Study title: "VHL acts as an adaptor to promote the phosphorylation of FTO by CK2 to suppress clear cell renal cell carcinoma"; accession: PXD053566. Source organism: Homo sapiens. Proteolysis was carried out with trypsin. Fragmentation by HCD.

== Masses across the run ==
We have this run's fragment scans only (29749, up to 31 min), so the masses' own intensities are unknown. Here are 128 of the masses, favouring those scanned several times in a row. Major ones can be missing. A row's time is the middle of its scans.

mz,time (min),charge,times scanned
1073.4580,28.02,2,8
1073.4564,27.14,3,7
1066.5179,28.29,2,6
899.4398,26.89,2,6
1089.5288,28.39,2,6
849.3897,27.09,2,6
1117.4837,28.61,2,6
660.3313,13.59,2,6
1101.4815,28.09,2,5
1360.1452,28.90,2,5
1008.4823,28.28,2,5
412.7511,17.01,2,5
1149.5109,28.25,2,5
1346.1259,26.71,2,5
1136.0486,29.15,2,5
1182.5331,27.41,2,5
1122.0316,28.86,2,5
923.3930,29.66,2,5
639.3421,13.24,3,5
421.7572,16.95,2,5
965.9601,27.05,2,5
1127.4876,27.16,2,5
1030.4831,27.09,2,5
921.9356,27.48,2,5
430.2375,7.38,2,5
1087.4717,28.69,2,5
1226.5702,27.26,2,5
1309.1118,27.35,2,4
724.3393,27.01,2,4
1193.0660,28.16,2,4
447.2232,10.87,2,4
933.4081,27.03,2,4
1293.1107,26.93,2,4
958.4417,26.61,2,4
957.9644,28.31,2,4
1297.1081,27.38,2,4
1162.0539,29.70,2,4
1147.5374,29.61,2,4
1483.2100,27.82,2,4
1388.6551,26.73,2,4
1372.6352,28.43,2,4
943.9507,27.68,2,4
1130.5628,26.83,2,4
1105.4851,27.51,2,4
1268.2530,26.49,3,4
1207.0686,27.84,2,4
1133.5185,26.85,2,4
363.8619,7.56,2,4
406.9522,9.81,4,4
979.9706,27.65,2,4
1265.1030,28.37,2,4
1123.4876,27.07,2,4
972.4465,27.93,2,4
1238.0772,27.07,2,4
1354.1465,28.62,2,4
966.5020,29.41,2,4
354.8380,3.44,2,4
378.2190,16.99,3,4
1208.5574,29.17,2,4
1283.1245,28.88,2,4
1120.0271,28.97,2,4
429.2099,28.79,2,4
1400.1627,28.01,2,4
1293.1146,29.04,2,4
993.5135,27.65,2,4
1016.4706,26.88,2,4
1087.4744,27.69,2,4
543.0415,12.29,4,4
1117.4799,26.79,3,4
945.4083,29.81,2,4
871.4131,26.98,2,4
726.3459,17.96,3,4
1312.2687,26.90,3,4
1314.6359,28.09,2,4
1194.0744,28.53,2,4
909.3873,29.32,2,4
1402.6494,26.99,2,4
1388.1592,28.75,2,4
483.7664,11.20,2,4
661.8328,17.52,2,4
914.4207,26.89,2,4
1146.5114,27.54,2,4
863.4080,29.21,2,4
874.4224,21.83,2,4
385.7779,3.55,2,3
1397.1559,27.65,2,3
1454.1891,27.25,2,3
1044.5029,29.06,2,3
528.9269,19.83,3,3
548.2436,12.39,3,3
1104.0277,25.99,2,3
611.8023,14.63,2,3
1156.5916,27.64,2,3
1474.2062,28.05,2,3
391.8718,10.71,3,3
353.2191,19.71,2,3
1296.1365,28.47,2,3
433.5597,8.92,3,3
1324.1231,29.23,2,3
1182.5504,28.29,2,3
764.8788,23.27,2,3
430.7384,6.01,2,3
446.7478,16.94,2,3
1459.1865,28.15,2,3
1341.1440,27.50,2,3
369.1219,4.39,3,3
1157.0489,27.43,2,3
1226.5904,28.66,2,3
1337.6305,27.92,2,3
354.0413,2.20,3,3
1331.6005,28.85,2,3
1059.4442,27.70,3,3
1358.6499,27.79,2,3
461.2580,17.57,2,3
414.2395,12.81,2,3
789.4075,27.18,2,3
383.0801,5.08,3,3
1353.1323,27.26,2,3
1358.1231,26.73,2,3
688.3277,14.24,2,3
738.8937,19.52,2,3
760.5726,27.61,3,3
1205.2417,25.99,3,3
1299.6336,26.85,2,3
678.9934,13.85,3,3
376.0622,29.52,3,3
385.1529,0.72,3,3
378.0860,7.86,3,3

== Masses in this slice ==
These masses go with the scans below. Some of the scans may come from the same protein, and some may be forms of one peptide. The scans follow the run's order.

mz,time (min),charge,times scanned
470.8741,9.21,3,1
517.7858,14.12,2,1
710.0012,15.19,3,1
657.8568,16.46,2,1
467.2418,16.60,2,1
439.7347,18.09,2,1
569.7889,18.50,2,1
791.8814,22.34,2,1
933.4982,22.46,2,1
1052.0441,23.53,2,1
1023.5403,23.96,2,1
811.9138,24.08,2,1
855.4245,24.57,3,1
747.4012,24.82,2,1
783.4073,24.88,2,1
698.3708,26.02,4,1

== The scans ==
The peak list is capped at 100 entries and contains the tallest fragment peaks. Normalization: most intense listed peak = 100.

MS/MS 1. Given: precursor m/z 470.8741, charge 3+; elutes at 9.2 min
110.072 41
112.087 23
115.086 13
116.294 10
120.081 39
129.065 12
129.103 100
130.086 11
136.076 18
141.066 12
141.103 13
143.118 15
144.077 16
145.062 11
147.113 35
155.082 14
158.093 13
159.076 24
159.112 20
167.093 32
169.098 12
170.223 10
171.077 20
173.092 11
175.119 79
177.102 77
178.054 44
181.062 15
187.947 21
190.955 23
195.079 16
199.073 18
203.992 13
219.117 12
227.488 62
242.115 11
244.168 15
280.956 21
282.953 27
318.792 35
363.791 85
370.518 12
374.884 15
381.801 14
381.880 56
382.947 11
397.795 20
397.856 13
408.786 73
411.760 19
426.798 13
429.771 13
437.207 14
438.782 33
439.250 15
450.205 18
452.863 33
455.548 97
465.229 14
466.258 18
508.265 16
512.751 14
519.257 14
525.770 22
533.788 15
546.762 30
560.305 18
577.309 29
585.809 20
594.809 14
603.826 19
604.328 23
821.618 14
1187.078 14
Proposed peptides: none found

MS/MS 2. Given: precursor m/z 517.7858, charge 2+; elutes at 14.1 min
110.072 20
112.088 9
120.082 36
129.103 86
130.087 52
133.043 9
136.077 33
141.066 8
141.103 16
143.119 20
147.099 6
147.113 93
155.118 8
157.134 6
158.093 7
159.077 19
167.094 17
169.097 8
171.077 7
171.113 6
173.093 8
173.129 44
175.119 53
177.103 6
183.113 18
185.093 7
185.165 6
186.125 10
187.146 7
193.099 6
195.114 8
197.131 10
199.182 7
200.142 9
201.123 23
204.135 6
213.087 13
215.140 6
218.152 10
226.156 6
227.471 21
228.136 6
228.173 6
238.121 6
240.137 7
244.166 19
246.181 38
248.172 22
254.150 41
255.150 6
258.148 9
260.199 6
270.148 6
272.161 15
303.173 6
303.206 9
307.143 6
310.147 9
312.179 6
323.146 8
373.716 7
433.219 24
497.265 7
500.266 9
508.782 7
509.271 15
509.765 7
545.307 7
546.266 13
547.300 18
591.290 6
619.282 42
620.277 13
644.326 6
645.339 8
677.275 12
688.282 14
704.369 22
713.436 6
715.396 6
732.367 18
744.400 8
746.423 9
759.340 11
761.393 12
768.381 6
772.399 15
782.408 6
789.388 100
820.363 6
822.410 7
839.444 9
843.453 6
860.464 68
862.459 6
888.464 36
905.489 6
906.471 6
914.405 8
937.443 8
Proposed peptides:
  RFEE[Carbamidomethyl]LGVK [50%]
Fragment annotation:
| m/z | ion |
|---|---|
| 147.113 | y1 +K |
| 246.181 | y2 +V |
| 303.206 | y3 +G |
| 433.219 | b3 +RFE |
| 619.282 | b4 +E[Carbamidomethyl] |
| 310.147 | b4++ |
| 732.367 | b5 +L |
| 789.388 | b6 +G |
| 888.464 | b7 +V |
| 129.103 | y1-H2O |
| 130.087 | y1-NH3 |
| 228.173 | y2-H2O |
| 591.290 | a4 |
| 704.369 | a5 |
| 761.393 | a6 |
| 860.464 | a7 |
| 508.782 | precursor-H2O++ |
| 509.271 | precursor-NH3++ |
| 112.088 | imm R-NH3 |
| 120.082 | imm F |

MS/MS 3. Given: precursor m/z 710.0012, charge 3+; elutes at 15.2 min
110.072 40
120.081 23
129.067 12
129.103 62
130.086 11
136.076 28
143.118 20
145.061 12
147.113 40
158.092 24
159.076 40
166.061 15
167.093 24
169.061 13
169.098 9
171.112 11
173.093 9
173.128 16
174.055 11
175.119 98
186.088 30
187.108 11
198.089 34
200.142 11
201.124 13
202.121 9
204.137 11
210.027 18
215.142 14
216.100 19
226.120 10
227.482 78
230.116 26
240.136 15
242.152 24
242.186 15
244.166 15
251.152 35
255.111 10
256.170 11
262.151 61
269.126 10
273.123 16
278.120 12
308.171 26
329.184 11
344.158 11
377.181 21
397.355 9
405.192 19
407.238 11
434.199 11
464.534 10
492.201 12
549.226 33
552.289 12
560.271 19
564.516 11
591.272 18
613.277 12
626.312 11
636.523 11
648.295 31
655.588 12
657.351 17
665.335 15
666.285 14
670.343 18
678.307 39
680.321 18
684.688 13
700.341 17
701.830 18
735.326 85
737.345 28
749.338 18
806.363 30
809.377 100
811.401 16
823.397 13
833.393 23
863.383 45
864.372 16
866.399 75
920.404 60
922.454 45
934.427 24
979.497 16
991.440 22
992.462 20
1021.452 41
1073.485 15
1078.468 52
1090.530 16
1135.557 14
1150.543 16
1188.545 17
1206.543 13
Proposed peptides:
  IHVSDQELQSANASVDD[Carbamidomethyl]SR [45%]
  IHVSDQELQSANASVD[Carbamidomethyl]DSR [25%]
  [Carbamidomethyl]-IHVSDQELQSANASVDDSR [15%]
These differ only in where the modification sits.
Fragment annotation (first sequence):
| m/z | ion |
|---|---|
| 175.119 | y1 +R |
| 262.151 | y2 +S |
| 434.199 | y3 +D[Carbamidomethyl] |
| 549.226 | y4 +D |
| 648.295 | y5 +V |
| 735.326 | y6 +S |
| 806.363 | y7 +A |
| 920.404 | y8 +N |
| 991.440 | y9 +A |
| 1078.468 | y10 +S |
| 1206.543 | y11 +Q |
| 251.152 | b2 +IH |
| 809.377 | b7 |
| 405.192 | b7++ |
| 922.454 | b8 +L |
| 158.092 | y1-NH3 |
| 560.271 | b10-H2O++ |
| 329.184 | internal-LQS |
| 344.158 | internal-SANA |
| 110.072 | imm H |

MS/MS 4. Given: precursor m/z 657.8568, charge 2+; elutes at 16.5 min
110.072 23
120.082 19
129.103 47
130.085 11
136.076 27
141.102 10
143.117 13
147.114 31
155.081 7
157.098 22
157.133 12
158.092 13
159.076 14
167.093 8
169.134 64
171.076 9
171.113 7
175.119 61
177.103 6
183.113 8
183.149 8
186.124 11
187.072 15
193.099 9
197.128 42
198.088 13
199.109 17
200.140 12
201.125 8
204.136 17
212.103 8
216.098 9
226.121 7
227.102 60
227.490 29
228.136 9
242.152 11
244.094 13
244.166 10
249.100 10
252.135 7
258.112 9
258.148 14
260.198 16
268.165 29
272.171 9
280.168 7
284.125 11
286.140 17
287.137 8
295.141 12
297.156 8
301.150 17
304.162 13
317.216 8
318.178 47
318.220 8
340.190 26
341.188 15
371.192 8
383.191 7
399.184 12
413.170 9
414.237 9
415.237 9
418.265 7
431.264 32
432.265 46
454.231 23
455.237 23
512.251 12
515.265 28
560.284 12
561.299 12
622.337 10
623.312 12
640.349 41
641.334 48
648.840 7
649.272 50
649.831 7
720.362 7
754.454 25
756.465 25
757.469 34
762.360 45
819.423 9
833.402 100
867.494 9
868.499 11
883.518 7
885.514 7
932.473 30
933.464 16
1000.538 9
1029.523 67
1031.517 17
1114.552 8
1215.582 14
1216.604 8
Proposed peptides: none found
A peptide near this m/z would explain some peaks: VGEPVALSEEER, 2+, precursor 657.83. Ions: b2 157.098, y1 175.119, b3 286.140, y2 304.162, b4 383.191, y6 762.360, y7 833.402, y8 932.473, y9 1029.523, y11 1215.582

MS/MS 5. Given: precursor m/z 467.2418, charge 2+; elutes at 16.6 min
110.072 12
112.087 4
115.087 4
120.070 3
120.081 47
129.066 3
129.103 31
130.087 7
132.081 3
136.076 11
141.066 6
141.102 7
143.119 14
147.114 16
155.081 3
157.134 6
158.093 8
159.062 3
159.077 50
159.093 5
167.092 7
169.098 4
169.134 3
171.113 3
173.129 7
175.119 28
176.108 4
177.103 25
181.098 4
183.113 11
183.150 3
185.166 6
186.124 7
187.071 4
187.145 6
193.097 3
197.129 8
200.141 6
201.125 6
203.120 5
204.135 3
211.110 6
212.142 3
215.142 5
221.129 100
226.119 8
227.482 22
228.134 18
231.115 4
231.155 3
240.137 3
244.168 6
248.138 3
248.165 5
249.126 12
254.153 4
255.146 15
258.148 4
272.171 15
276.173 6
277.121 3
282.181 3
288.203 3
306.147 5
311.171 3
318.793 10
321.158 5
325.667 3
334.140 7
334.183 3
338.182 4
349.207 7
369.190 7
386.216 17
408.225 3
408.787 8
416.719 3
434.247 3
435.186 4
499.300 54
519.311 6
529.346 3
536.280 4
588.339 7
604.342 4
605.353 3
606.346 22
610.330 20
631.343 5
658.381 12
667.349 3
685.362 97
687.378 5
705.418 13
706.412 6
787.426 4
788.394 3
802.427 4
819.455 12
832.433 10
Proposed peptides:
  TFE[Carbamidomethyl]INPR [90%]
Fragment annotation:
| m/z | ion |
|---|---|
| 175.119 | y1 +R |
| 272.171 | y2 +P |
| 386.216 | y3 +N |
| 499.300 | y4 +I |
| 685.362 | y5 +E[Carbamidomethyl] |
| 832.433 | y6 +F |
| 416.719 | y6++ |
| 249.126 | b2 +TF |
| 435.186 | b3 +E[Carbamidomethyl] |
| 158.093 | y1-NH3 |
| 255.146 | y2-NH3 |
| 369.190 | y3-NH3 |
| 667.349 | y5-H2O |
| 334.183 | y5-H2O++ |
| 231.115 | b2-H2O |
| 221.129 | a2 |
| 200.141 | internal-IN-CO |
| 228.134 | internal-IN |
| 306.147 | internal-FE[Carbamidomethyl]-CO |
| 334.140 | internal-FE[Carbamidomethyl] |
| 112.087 | imm R-NH3 |
| 120.081 | imm F |

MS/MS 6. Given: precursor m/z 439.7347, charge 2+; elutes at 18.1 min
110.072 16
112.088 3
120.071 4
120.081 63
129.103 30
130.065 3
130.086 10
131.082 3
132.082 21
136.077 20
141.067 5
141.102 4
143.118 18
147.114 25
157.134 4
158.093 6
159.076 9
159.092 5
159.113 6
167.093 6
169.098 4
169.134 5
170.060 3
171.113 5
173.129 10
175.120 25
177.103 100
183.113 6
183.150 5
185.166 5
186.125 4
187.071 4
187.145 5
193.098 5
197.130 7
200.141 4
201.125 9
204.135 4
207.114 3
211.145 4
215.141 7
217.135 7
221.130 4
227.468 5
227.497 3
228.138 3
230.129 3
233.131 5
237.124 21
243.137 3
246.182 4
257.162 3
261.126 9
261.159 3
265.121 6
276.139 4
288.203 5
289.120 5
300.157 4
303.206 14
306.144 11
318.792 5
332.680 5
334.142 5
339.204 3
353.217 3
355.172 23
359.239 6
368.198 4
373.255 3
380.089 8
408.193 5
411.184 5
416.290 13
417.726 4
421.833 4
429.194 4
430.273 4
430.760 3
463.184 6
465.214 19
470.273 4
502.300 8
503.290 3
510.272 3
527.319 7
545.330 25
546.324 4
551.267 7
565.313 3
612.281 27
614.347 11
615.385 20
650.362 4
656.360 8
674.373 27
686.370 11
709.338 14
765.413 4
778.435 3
Proposed peptides:
  [Carbamidomethyl]-FEELGVK [85%]
Fragment annotation:
| m/z | ion |
|---|---|
| 147.114 | y1 +K |
| 246.182 | y2 +V |
| 303.206 | y3 +G |
| 416.290 | y4 +L |
| 545.330 | y5 +E |
| 674.373 | y6 +E |
| 334.142 | b2 +[Carbamidomethyl]-FE |
| 463.184 | b3 +E |
| 129.103 | y1-H2O |
| 130.086 | y1-NH3 |
| 527.319 | y5-H2O |
| 656.360 | y6-H2O |
| 177.103 | a1 |
| 306.144 | a2 |
| 300.157 | internal-ELG |
| 120.081 | imm F |

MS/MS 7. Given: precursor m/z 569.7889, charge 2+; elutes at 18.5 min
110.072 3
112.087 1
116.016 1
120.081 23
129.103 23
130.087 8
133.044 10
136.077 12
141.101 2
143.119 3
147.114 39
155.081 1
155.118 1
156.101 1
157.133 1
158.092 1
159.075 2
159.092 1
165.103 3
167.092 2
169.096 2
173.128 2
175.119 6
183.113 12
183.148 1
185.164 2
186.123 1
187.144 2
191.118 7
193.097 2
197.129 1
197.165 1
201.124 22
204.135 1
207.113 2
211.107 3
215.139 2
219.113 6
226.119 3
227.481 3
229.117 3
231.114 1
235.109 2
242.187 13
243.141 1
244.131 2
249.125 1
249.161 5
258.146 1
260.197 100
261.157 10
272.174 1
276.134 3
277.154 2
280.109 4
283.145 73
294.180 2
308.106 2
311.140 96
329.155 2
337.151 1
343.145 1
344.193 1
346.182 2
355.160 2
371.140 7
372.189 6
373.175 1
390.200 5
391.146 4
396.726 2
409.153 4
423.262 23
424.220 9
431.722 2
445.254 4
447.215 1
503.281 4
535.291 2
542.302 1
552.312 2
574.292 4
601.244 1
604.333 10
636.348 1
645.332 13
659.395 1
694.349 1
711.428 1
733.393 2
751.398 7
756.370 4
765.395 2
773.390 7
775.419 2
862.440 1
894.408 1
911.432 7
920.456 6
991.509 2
Proposed peptides: unknown

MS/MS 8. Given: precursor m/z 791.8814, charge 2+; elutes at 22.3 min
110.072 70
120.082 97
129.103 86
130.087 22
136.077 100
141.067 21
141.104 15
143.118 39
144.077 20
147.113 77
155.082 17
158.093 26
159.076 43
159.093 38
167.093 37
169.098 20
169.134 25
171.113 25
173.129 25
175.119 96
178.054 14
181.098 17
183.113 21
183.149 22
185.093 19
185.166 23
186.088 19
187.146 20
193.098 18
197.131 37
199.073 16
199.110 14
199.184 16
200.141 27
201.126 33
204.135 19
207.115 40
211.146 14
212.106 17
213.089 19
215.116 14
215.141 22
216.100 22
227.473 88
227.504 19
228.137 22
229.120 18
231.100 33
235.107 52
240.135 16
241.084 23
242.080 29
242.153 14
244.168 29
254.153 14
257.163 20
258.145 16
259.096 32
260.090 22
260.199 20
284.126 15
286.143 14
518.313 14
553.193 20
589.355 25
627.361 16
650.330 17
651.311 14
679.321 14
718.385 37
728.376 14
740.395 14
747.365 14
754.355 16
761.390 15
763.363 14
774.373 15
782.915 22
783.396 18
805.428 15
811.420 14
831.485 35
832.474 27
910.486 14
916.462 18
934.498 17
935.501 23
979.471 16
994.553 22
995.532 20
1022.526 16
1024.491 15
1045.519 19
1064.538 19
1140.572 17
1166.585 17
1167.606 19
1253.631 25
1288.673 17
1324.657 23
Proposed peptides:
  EEASD[Carbamidomethyl]YLELDTIK [90%]
Fragment annotation:
| m/z | ion |
|---|---|
| 147.113 | y1 +K |
| 260.199 | y2 +I |
| 589.355 | y5 +LDT |
| 718.385 | y6 +E |
| 831.485 | y7 +L |
| 994.553 | y8 +Y |
| 1166.585 | y9 +D[Carbamidomethyl] |
| 1253.631 | y10 +S |
| 1324.657 | y11 +A |
| 259.096 | b2 +EE |
| 129.103 | y1-H2O |
| 130.087 | y1-NH3 |
| 241.084 | b2-H2O |
| 231.100 | a2 |
| 136.077 | imm Y |

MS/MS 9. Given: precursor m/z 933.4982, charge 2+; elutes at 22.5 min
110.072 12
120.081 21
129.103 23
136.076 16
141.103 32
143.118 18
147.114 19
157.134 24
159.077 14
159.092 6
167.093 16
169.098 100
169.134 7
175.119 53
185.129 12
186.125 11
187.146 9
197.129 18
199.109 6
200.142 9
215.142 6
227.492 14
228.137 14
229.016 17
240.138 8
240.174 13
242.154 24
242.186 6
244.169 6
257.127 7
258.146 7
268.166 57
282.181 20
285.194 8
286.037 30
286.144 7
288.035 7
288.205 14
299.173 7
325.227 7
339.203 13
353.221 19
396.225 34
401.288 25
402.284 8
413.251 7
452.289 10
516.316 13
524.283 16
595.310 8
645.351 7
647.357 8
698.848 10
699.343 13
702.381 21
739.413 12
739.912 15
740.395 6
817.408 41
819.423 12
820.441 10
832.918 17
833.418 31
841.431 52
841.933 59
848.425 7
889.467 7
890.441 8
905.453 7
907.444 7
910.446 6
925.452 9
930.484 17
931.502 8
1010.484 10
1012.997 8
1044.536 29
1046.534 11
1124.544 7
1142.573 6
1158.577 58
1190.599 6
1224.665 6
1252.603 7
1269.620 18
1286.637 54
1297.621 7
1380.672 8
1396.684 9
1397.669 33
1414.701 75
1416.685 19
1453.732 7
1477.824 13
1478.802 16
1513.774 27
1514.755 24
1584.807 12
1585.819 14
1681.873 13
Proposed peptides:
  ALPAVQQNNLDE[Carbamidomethyl]DLIR [30%]
  ALPAVQQNNLD[Carbamidomethyl]EDLIR [5%]
These differ only in where the modification sits.
Fragment annotation (first sequence):
| m/z | ion |
|---|---|
| 175.119 | y1 +R |
| 288.205 | y2 +I |
| 401.288 | y3 +L |
| 516.316 | y4 +D |
| 702.381 | y5 +E[Carbamidomethyl] |
| 817.408 | y6 +D |
| 930.484 | y7 +L |
| 1044.536 | y8 +N |
| 1158.577 | y9 +N |
| 1286.637 | y10 +Q |
| 1414.701 | y11 +Q |
| 1513.774 | y12 +V |
| 1584.807 | y13 +A |
| 1681.873 | y14 +P |
| 841.431 | y14++ |
| 185.129 | b2 +AL |
| 282.181 | b3 +P |
| 353.221 | b4 +A |
| 452.289 | b5 +V |
| 1269.620 | y10-NH3 |
| 1396.684 | y11-H2O |
| 1397.669 | y11-NH3 |
| 698.848 | y11-H2O++ |
| 699.343 | y11-NH3++ |
| 832.918 | y14-NH3++ |
| 889.467 | y15-NH3++ |
| 157.134 | a2 |
| 325.227 | a4 |
| 268.166 | internal-PAV |
| 299.173 | internal-AVQ |
| 396.225 | internal-PAVQ |
| 524.283 | internal-PAVQQ |
| 833.418 | y14-NH3++ 13C |
| 841.933 | y14++ 13C |
| 1585.819 | y13 13C |

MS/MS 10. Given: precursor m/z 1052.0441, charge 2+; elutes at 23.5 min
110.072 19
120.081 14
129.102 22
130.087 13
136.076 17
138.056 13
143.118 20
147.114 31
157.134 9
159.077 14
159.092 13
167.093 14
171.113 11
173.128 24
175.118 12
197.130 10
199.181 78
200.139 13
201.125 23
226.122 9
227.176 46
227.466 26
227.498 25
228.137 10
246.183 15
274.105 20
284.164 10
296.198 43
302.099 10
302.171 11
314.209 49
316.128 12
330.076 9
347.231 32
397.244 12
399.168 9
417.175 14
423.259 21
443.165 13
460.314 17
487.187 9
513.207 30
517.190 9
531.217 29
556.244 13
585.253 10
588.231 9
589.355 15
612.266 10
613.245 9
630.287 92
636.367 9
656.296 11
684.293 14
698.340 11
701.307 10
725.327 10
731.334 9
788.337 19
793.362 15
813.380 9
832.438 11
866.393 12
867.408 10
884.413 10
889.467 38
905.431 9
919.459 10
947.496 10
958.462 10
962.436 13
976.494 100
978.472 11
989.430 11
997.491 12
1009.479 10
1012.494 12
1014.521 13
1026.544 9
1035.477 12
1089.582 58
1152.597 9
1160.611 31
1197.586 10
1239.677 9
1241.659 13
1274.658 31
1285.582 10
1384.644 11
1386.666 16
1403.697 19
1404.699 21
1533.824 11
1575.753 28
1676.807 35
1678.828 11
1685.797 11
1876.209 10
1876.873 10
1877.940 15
Proposed peptides:
  LISLTD[Carbamidomethyl]ENALSGNEELTVK [85%]
Fragment annotation:
| m/z | ion |
|---|---|
| 147.114 | y1 +K |
| 246.183 | y2 +V |
| 347.231 | y3 +T |
| 460.314 | y4 +L |
| 589.355 | y5 +E |
| 832.438 | y7 +NE |
| 889.467 | y8 +G |
| 976.494 | y9 +S |
| 1089.582 | y10 +L |
| 1160.611 | y11 +A |
| 1274.658 | y12 +N |
| 1403.697 | y13 +E |
| 1575.753 | y14 +D[Carbamidomethyl] |
| 1676.807 | y15 +T |
| 227.176 | b2 +LI |
| 314.209 | b3 +S |
| 1014.521 | b9 |
| 129.102 | y1-H2O |
| 130.087 | y1-NH3 |
| 1386.666 | y13-NH3 |
| 296.198 | b3-H2O |
| 997.491 | b9-NH3 |
| 1197.586 | b11-NH3 |
| 199.181 | a2 |
| 173.128 | internal-IS-CO |
| 201.125 | internal-IS |
| 274.105 | internal-TD[Carbamidomethyl] |
| 284.164 | internal-SLT-H2O |
| 302.099 | internal-D[Carbamidomethyl]E |
| 302.171 | internal-SLT |
| 517.190 | internal-TD[Carbamidomethyl]EN |
| 1404.699 | y13 13C |

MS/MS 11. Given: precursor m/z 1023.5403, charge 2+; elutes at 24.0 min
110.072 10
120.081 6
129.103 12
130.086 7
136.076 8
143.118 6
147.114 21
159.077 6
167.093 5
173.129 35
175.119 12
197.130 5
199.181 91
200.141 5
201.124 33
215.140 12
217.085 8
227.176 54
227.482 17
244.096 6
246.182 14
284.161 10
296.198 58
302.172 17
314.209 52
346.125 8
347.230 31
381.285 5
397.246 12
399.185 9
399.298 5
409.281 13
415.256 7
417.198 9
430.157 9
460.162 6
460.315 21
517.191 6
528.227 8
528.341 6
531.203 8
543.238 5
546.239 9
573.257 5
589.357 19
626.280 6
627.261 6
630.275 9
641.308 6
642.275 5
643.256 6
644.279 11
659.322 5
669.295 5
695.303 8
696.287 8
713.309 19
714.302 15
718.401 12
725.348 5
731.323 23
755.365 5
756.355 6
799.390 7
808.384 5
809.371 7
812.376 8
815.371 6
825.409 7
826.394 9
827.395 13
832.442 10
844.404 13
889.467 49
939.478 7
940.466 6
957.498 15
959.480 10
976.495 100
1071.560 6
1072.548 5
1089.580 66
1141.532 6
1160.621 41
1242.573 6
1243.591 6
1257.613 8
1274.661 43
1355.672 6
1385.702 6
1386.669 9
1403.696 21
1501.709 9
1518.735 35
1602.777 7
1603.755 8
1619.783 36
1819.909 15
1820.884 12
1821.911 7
Compared with scan 10, the neutral mass is about 57.01 Da lighter. Shared peaks include scan 10's y5, y7, y8, y9, y10, y11, y12 and y13. Moved by the same mass: scan 10's b9 to 957.498, y14 to 1518.735, y15 to 1619.783.
Proposed peptides:
  LISLTDENALSGNEELTVK [99%]
Fragment annotation:
| m/z | ion |
|---|---|
| 147.114 | y1 +K |
| 246.182 | y2 +V |
| 347.230 | y3 +T |
| 460.315 | y4 +L |
| 589.357 | y5 +E |
| 718.401 | y6 +E |
| 832.442 | y7 +N |
| 889.467 | y8 +G |
| 976.495 | y9 +S |
| 1089.580 | y10 +L |
| 1160.621 | y11 +A |
| 1274.661 | y12 +N |
| 1403.696 | y13 +E |
| 1518.735 | y14 +D |
| 1619.783 | y15 +T |
| 1819.909 | y17 +SL |
| 227.176 | b2 +LI |
| 314.209 | b3 +S |
| 528.341 | b5 +LT |
| 957.498 | b9 |
| 129.103 | y1-H2O |
| 130.086 | y1-NH3 |
| 959.480 | y9-NH3 |
| 1072.548 | y10-NH3 |
| 1385.702 | y13-H2O |
| 1386.669 | y13-NH3 |
| 1501.709 | y14-NH3 |
| 296.198 | b3-H2O |
| 409.281 | b4-H2O |
| 939.478 | b9-H2O |
| 940.466 | b9-NH3 |
| 199.181 | a2 |
| 173.129 | internal-IS-CO |
| 197.130 | internal-LT-H2O |
| 201.124 | internal-IS |
| 215.140 | internal-LT |
| 244.096 | internal-EN |
| 284.161 | internal-SLT-H2O |
| 302.172 | internal-SLT |
| 346.125 | internal-TDE |
| 415.256 | internal-ISLT |
| 417.198 | internal-SLTD |
| 430.157 | internal-DENA |

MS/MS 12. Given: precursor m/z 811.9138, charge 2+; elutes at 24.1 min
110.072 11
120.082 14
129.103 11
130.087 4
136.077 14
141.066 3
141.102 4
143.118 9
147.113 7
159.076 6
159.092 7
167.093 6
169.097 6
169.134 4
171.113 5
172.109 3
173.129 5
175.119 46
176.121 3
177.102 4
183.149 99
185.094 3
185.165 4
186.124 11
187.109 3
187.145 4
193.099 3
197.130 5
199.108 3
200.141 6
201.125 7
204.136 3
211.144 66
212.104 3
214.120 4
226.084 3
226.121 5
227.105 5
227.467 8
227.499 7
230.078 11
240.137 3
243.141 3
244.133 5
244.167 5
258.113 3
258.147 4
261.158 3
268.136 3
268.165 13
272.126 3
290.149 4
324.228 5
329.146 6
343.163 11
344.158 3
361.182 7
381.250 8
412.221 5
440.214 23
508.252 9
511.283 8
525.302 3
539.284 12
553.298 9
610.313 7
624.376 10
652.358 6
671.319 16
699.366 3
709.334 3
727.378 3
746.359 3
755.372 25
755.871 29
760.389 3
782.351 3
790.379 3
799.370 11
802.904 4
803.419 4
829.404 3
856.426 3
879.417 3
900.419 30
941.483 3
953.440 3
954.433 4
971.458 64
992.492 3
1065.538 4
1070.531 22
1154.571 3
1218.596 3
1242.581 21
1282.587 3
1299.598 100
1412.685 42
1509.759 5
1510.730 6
Proposed peptides:
  LPIGD[Carbamidomethyl]VATQYFADR [90%]
Fragment annotation:
| m/z | ion |
|---|---|
| 175.119 | y1 +R |
| 290.149 | y2 +D |
| 361.182 | y3 +A |
| 508.252 | y4 +F |
| 671.319 | y5 +Y |
| 799.370 | y6 +Q |
| 900.419 | y7 +T |
| 971.458 | y8 +A |
| 1070.531 | y9 +V |
| 1242.581 | y10 +D[Carbamidomethyl] |
| 1299.598 | y11 +G |
| 1412.685 | y12 +I |
| 755.372 | y13++ +P |
| 211.144 | b2 +LP |
| 324.228 | b3 +I |
| 381.250 | b4 +G |
| 553.298 | b5 +D[Carbamidomethyl] |
| 344.158 | y3-NH3 |
| 782.351 | y6-NH3 |
| 953.440 | y8-H2O |
| 954.433 | y8-NH3 |
| 746.359 | y13-H2O++ |
| 183.149 | a2 |
| 525.302 | a5 |
| 802.904 | precursor-H2O++ |
| 143.118 | internal-IG-CO |
| 171.113 | internal-IG |
| 230.078 | internal-GD[Carbamidomethyl] |
| 268.165 | internal-PIG |
| 272.126 | internal-D[Carbamidomethyl]V |
| 329.146 | internal-GD[Carbamidomethyl]V |
| 343.163 | internal-IGD[Carbamidomethyl] |
| 440.214 | internal-PIGD[Carbamidomethyl] |
| 539.284 | internal-PIGD[Carbamidomethyl]V |
| 120.082 | imm F |
| 136.077 | imm Y |
| 176.121 | y1 13C |
| 755.871 | y13++ 13C |

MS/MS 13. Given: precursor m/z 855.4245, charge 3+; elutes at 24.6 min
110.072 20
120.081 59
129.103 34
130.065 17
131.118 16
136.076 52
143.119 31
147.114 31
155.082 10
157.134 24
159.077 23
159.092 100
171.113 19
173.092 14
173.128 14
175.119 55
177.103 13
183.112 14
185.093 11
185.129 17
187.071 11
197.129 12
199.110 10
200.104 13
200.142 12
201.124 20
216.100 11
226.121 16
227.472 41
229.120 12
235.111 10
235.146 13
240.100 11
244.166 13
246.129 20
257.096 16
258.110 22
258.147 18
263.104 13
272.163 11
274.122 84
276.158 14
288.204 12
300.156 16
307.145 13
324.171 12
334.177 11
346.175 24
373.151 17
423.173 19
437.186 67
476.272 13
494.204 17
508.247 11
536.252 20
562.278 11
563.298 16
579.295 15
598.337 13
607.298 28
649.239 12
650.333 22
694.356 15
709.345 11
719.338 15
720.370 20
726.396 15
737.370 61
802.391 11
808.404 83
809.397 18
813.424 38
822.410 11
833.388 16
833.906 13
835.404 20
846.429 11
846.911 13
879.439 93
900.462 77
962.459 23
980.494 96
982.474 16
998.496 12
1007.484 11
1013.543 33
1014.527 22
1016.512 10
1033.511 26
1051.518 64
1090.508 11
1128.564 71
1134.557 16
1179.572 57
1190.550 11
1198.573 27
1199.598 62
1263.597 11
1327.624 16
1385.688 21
Proposed peptides:
  AVTLHD[Carbamidomethyl]QGTAQWADLSSQFYLR [35%]
  AVTLH[Carbamidomethyl]DQGTAQWADLSSQFYLR [35%]
These differ only in where the modification sits.
Fragment annotation (first sequence):
| m/z | ion |
|---|---|
| 175.119 | y1 +R |
| 288.204 | y2 +L |
| 598.337 | y4 +FY |
| 726.396 | y5 +Q |
| 813.424 | y6 +S |
| 900.462 | y7 +S |
| 1013.543 | y8 +L |
| 1128.564 | y9 +D |
| 1199.598 | y10 +A |
| 1385.688 | y11 +W |
| 1090.508 | y18++ |
| 171.113 | b2 +AV |
| 272.163 | b3 +T |
| 694.356 | b6 +LHD[Carbamidomethyl] |
| 822.410 | b7 +Q |
| 879.439 | b8 +G |
| 980.494 | b9 +T |
| 1051.518 | b10 +A |
| 1179.572 | b11 +Q |
| 962.459 | b9-H2O |
| 1033.511 | b10-H2O |
| 143.119 | a2 |
| 244.166 | a3 |
| 155.082 | internal-TA-H2O |
| 159.077 | internal-GT |
| 173.092 | internal-TA |
| 173.128 | internal-VT-CO |
| 183.112 | internal-VT-H2O |
| 187.071 | internal-AD |
| 200.104 | internal-AQ |
| 201.124 | internal-VT |
| 216.100 | internal-SQ |
| 229.120 | internal-DL |
| 300.156 | internal-ADL |
| 373.151 | internal-WAD |
| 110.072 | imm H |
| 120.081 | imm F |
| 136.076 | imm Y |
| 159.092 | imm W |

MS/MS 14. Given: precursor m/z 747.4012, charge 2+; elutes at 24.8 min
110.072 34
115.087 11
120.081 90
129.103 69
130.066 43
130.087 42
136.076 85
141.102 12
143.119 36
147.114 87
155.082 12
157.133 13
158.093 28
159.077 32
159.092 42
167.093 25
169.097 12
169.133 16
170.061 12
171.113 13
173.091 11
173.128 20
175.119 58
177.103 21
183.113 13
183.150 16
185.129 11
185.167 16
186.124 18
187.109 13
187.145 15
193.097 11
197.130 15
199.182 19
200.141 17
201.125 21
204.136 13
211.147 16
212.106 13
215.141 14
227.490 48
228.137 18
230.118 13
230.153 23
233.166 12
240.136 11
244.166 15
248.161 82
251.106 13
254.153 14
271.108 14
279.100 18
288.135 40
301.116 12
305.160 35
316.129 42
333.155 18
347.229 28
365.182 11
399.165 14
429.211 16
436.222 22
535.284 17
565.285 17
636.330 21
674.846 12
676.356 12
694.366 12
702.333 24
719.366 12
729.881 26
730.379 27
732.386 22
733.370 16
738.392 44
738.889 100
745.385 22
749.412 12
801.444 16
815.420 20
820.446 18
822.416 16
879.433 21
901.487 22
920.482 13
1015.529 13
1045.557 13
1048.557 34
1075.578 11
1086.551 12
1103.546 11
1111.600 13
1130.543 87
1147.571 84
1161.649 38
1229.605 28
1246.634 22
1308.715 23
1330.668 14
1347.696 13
Proposed peptides:
  [Carbamidomethyl]-QFLFRPWDVTK [55%]
Fragment annotation:
| m/z | ion |
|---|---|
| 147.114 | y1 +K |
| 248.161 | y2 +T |
| 347.229 | y3 +V |
| 745.385 | y6 +PWD |
| 901.487 | y7 +R |
| 1048.557 | y8 +F |
| 1161.649 | y9 +L |
| 1308.715 | y10 +F |
| 333.155 | b2 +[Carbamidomethyl]-QF |
| 749.412 | b5 +LFR |
| 1147.571 | b8 +PWD |
| 1246.634 | b9 +V |
| 1347.696 | b10 +T |
| 129.103 | y1-H2O |
| 130.087 | y1-NH3 |
| 230.153 | y2-H2O |
| 316.129 | b2-NH3 |
| 429.211 | b3-NH3 |
| 732.386 | b5-NH3 |
| 1015.529 | b7-NH3 |
| 1130.543 | b8-NH3 |
| 565.285 | b8-H2O++ |
| 1229.605 | b9-NH3 |
| 1330.668 | b10-NH3 |
| 158.093 | a1 |
| 305.160 | a2 |
| 738.392 | precursor-H2O++ |
| 738.889 | precursor-NH3++ |
| 173.128 | internal-VT-CO |
| 183.113 | internal-VT-H2O |
| 201.125 | internal-VT |
| 399.165 | internal-PWD |
| 120.081 | imm F |
| 159.092 | imm W |

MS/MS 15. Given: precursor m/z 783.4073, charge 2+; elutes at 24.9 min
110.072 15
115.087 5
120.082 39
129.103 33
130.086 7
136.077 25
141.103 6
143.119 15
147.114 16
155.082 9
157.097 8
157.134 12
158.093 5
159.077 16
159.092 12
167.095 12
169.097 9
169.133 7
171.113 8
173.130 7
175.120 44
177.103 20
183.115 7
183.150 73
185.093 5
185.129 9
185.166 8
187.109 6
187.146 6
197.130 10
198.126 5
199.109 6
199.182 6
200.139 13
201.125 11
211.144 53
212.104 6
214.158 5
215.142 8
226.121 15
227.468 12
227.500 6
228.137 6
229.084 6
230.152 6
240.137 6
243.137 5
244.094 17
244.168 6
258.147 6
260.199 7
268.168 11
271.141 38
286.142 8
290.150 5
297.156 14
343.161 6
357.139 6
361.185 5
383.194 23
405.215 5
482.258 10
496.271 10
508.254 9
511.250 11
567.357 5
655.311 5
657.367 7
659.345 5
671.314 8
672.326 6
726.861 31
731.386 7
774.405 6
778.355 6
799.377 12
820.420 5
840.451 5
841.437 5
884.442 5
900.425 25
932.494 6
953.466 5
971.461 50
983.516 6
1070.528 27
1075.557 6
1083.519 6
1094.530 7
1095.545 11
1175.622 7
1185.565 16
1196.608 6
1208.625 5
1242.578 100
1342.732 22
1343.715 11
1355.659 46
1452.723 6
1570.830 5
Against scan 12, the neutral mass is about 57.01 Da lighter. Recurring here: that scan's y2, y3, y4, y5, y6, y7, y8 and y9. Shifted by that mass, divided by the ion's charge: scan 12's y10 to 1185.565, y11 to 1242.578, y12 to 1355.659, y13++ to 726.861.
Proposed peptides:
  LPIGDVATQYFADR [99%]
Fragment annotation:
| m/z | ion |
|---|---|
| 175.120 | y1 +R |
| 290.150 | y2 +D |
| 361.185 | y3 +A |
| 508.254 | y4 +F |
| 671.314 | y5 +Y |
| 799.377 | y6 +Q |
| 900.425 | y7 +T |
| 971.461 | y8 +A |
| 1070.528 | y9 +V |
| 1185.565 | y10 +D |
| 1242.578 | y11 +G |
| 1355.659 | y12 +I |
| 1452.723 | y13 +P |
| 726.861 | y13++ |
| 211.144 | b2 +LP |
| 496.271 | b5 +IGD |
| 158.093 | y1-NH3 |
| 183.150 | a2 |
| 774.405 | precursor-H2O++ |
| 143.119 | internal-IG-CO |
| 171.113 | internal-IG |
| 268.168 | internal-PIG |
| 286.142 | internal-IGD |
| 343.161 | internal-GDVA |
| 383.194 | internal-PIGD |
| 120.082 | imm F |
| 136.077 | imm Y |

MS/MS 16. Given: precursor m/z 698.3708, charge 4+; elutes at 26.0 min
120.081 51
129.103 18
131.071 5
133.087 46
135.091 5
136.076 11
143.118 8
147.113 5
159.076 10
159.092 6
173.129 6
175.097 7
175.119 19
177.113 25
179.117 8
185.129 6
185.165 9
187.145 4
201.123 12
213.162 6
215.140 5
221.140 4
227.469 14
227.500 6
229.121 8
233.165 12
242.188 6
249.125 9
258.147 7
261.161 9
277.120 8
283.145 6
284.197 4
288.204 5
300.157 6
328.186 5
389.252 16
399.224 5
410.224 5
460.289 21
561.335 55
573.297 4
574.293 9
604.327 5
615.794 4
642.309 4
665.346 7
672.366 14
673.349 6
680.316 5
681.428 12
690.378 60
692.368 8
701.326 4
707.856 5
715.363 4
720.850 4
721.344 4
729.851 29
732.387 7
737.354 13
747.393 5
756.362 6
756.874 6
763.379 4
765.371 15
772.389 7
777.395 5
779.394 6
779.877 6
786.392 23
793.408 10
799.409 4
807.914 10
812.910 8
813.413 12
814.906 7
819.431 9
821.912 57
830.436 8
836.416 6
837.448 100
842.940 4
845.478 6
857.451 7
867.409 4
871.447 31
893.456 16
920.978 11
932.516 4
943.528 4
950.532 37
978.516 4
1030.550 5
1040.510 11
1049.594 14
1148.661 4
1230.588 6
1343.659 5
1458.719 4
Proposed peptides:
  IKEDEDD[Carbamidomethyl]KTVLDLAVVLFETATLR [15%]
  IKEDED[Carbamidomethyl]DKTVLDLAVVLFETATLR [15%]
  IKED[Carbamidomethyl]EDDKTVLDLAVVLFETATLR [15%]
  IKEDE[Carbamidomethyl]DDKTVLDLAVVLFETATLR [10%]
These differ only in where the modification sits.
Fragment annotation (first sequence):
| m/z | ion |
|---|---|
| 175.119 | y1 +R |
| 288.204 | y2 +L |
| 389.252 | y3 +T |
| 460.289 | y4 +A |
| 561.335 | y5 +T |
| 690.378 | y6 +E |
| 837.448 | y7 +F |
| 950.532 | y8 +L |
| 1049.594 | y9 +V |
| 1148.661 | y10 +V |
| 242.188 | b2 +IK |
| 1230.588 | b10 |
| 615.794 | b10++ |
| 1343.659 | b11 +L |
| 729.851 | b12++ +D |
| 786.392 | b13++ +L |
| 821.912 | b14++ +A |
| 871.447 | b15++ +V |
| 920.978 | b16++ +V |
| 672.366 | y6-H2O |
| 673.349 | y6-NH3 |
| 819.431 | y7-H2O |
| 410.224 | y7-H2O++ |
| 932.516 | y8-H2O |
| 177.113 | b3-H2O++ |
| 720.850 | b12-H2O++ |
| 721.344 | b12-NH3++ |
| 777.395 | b13-H2O++ |
| 812.910 | b14-H2O++ |
| 173.129 | internal-TV-CO |
| 185.129 | internal-LA |
| 185.165 | internal-VL-CO |
| 187.145 | internal-TL-CO |
| 201.123 | internal-TV |
| 213.162 | internal-VL |
| 215.140 | internal-TL |
| 233.165 | internal-LF-CO |
| 249.125 | internal-FE-CO |
| 258.147 | internal-KE |
| 261.161 | internal-LF |
| 277.120 | internal-FE |
| 284.197 | internal-LAV |
| 300.157 | internal-DLA |
| 328.186 | internal-VLD |
| 399.224 | internal-DLAV |
| 120.081 | imm F |
| 813.413 | b14-H2O++ 13C |

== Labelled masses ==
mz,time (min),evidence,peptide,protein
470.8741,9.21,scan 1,unlabelled,-
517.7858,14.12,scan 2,RFEE[Carbamidomethyl]LGVK (uncertain),"GLO1, if the peptide is right"
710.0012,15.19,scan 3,IHVSDQELQSANASVDD[Carbamidomethyl]SR (site uncertain),UBA1
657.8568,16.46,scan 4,unlabelled,-
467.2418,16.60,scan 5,TFE[Carbamidomethyl]INPR,HSP90B1 (or a close relative)
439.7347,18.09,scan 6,[Carbamidomethyl]-FEELGVK,GLO1
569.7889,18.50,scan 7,unlabelled,-
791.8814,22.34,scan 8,EEASD[Carbamidomethyl]YLELDTIK,HSP90B1
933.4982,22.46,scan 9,ALPAVQQNNLDE[Carbamidomethyl]DLIR (only a guess),"UBA1, if the peptide is right"
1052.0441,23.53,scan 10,LISLTD[Carbamidomethyl]ENALSGNEELTVK,HSP90B1
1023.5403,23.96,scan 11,LISLTDENALSGNEELTVK,HSP90B1
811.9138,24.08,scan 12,LPIGD[Carbamidomethyl]VATQYFADR,CCT7
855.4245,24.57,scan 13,AVTLHD[Carbamidomethyl]QGTAQWADLSSQFYLR (only a guess),"UBA1, if the peptide is right"
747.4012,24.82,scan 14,[Carbamidomethyl]-QFLFRPWDVTK (uncertain),"UBA1, if the peptide is right"
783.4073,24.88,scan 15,LPIGDVATQYFADR,CCT7
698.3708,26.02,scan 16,IKEDEDD[Carbamidomethyl]KTVLDLAVVLFETATLR (only a guess),"HSP90B1, if the peptide is right"

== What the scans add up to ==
- Scans 5, 8, 10 and 11: 3 peptides of Endoplasmin (HSP90B1, P14625). These scans cover residues 117-135, 253-265 and 684-690 of its 803 residues. 1 of the peptides could also come from a close relative. Scan 16 may belong here too.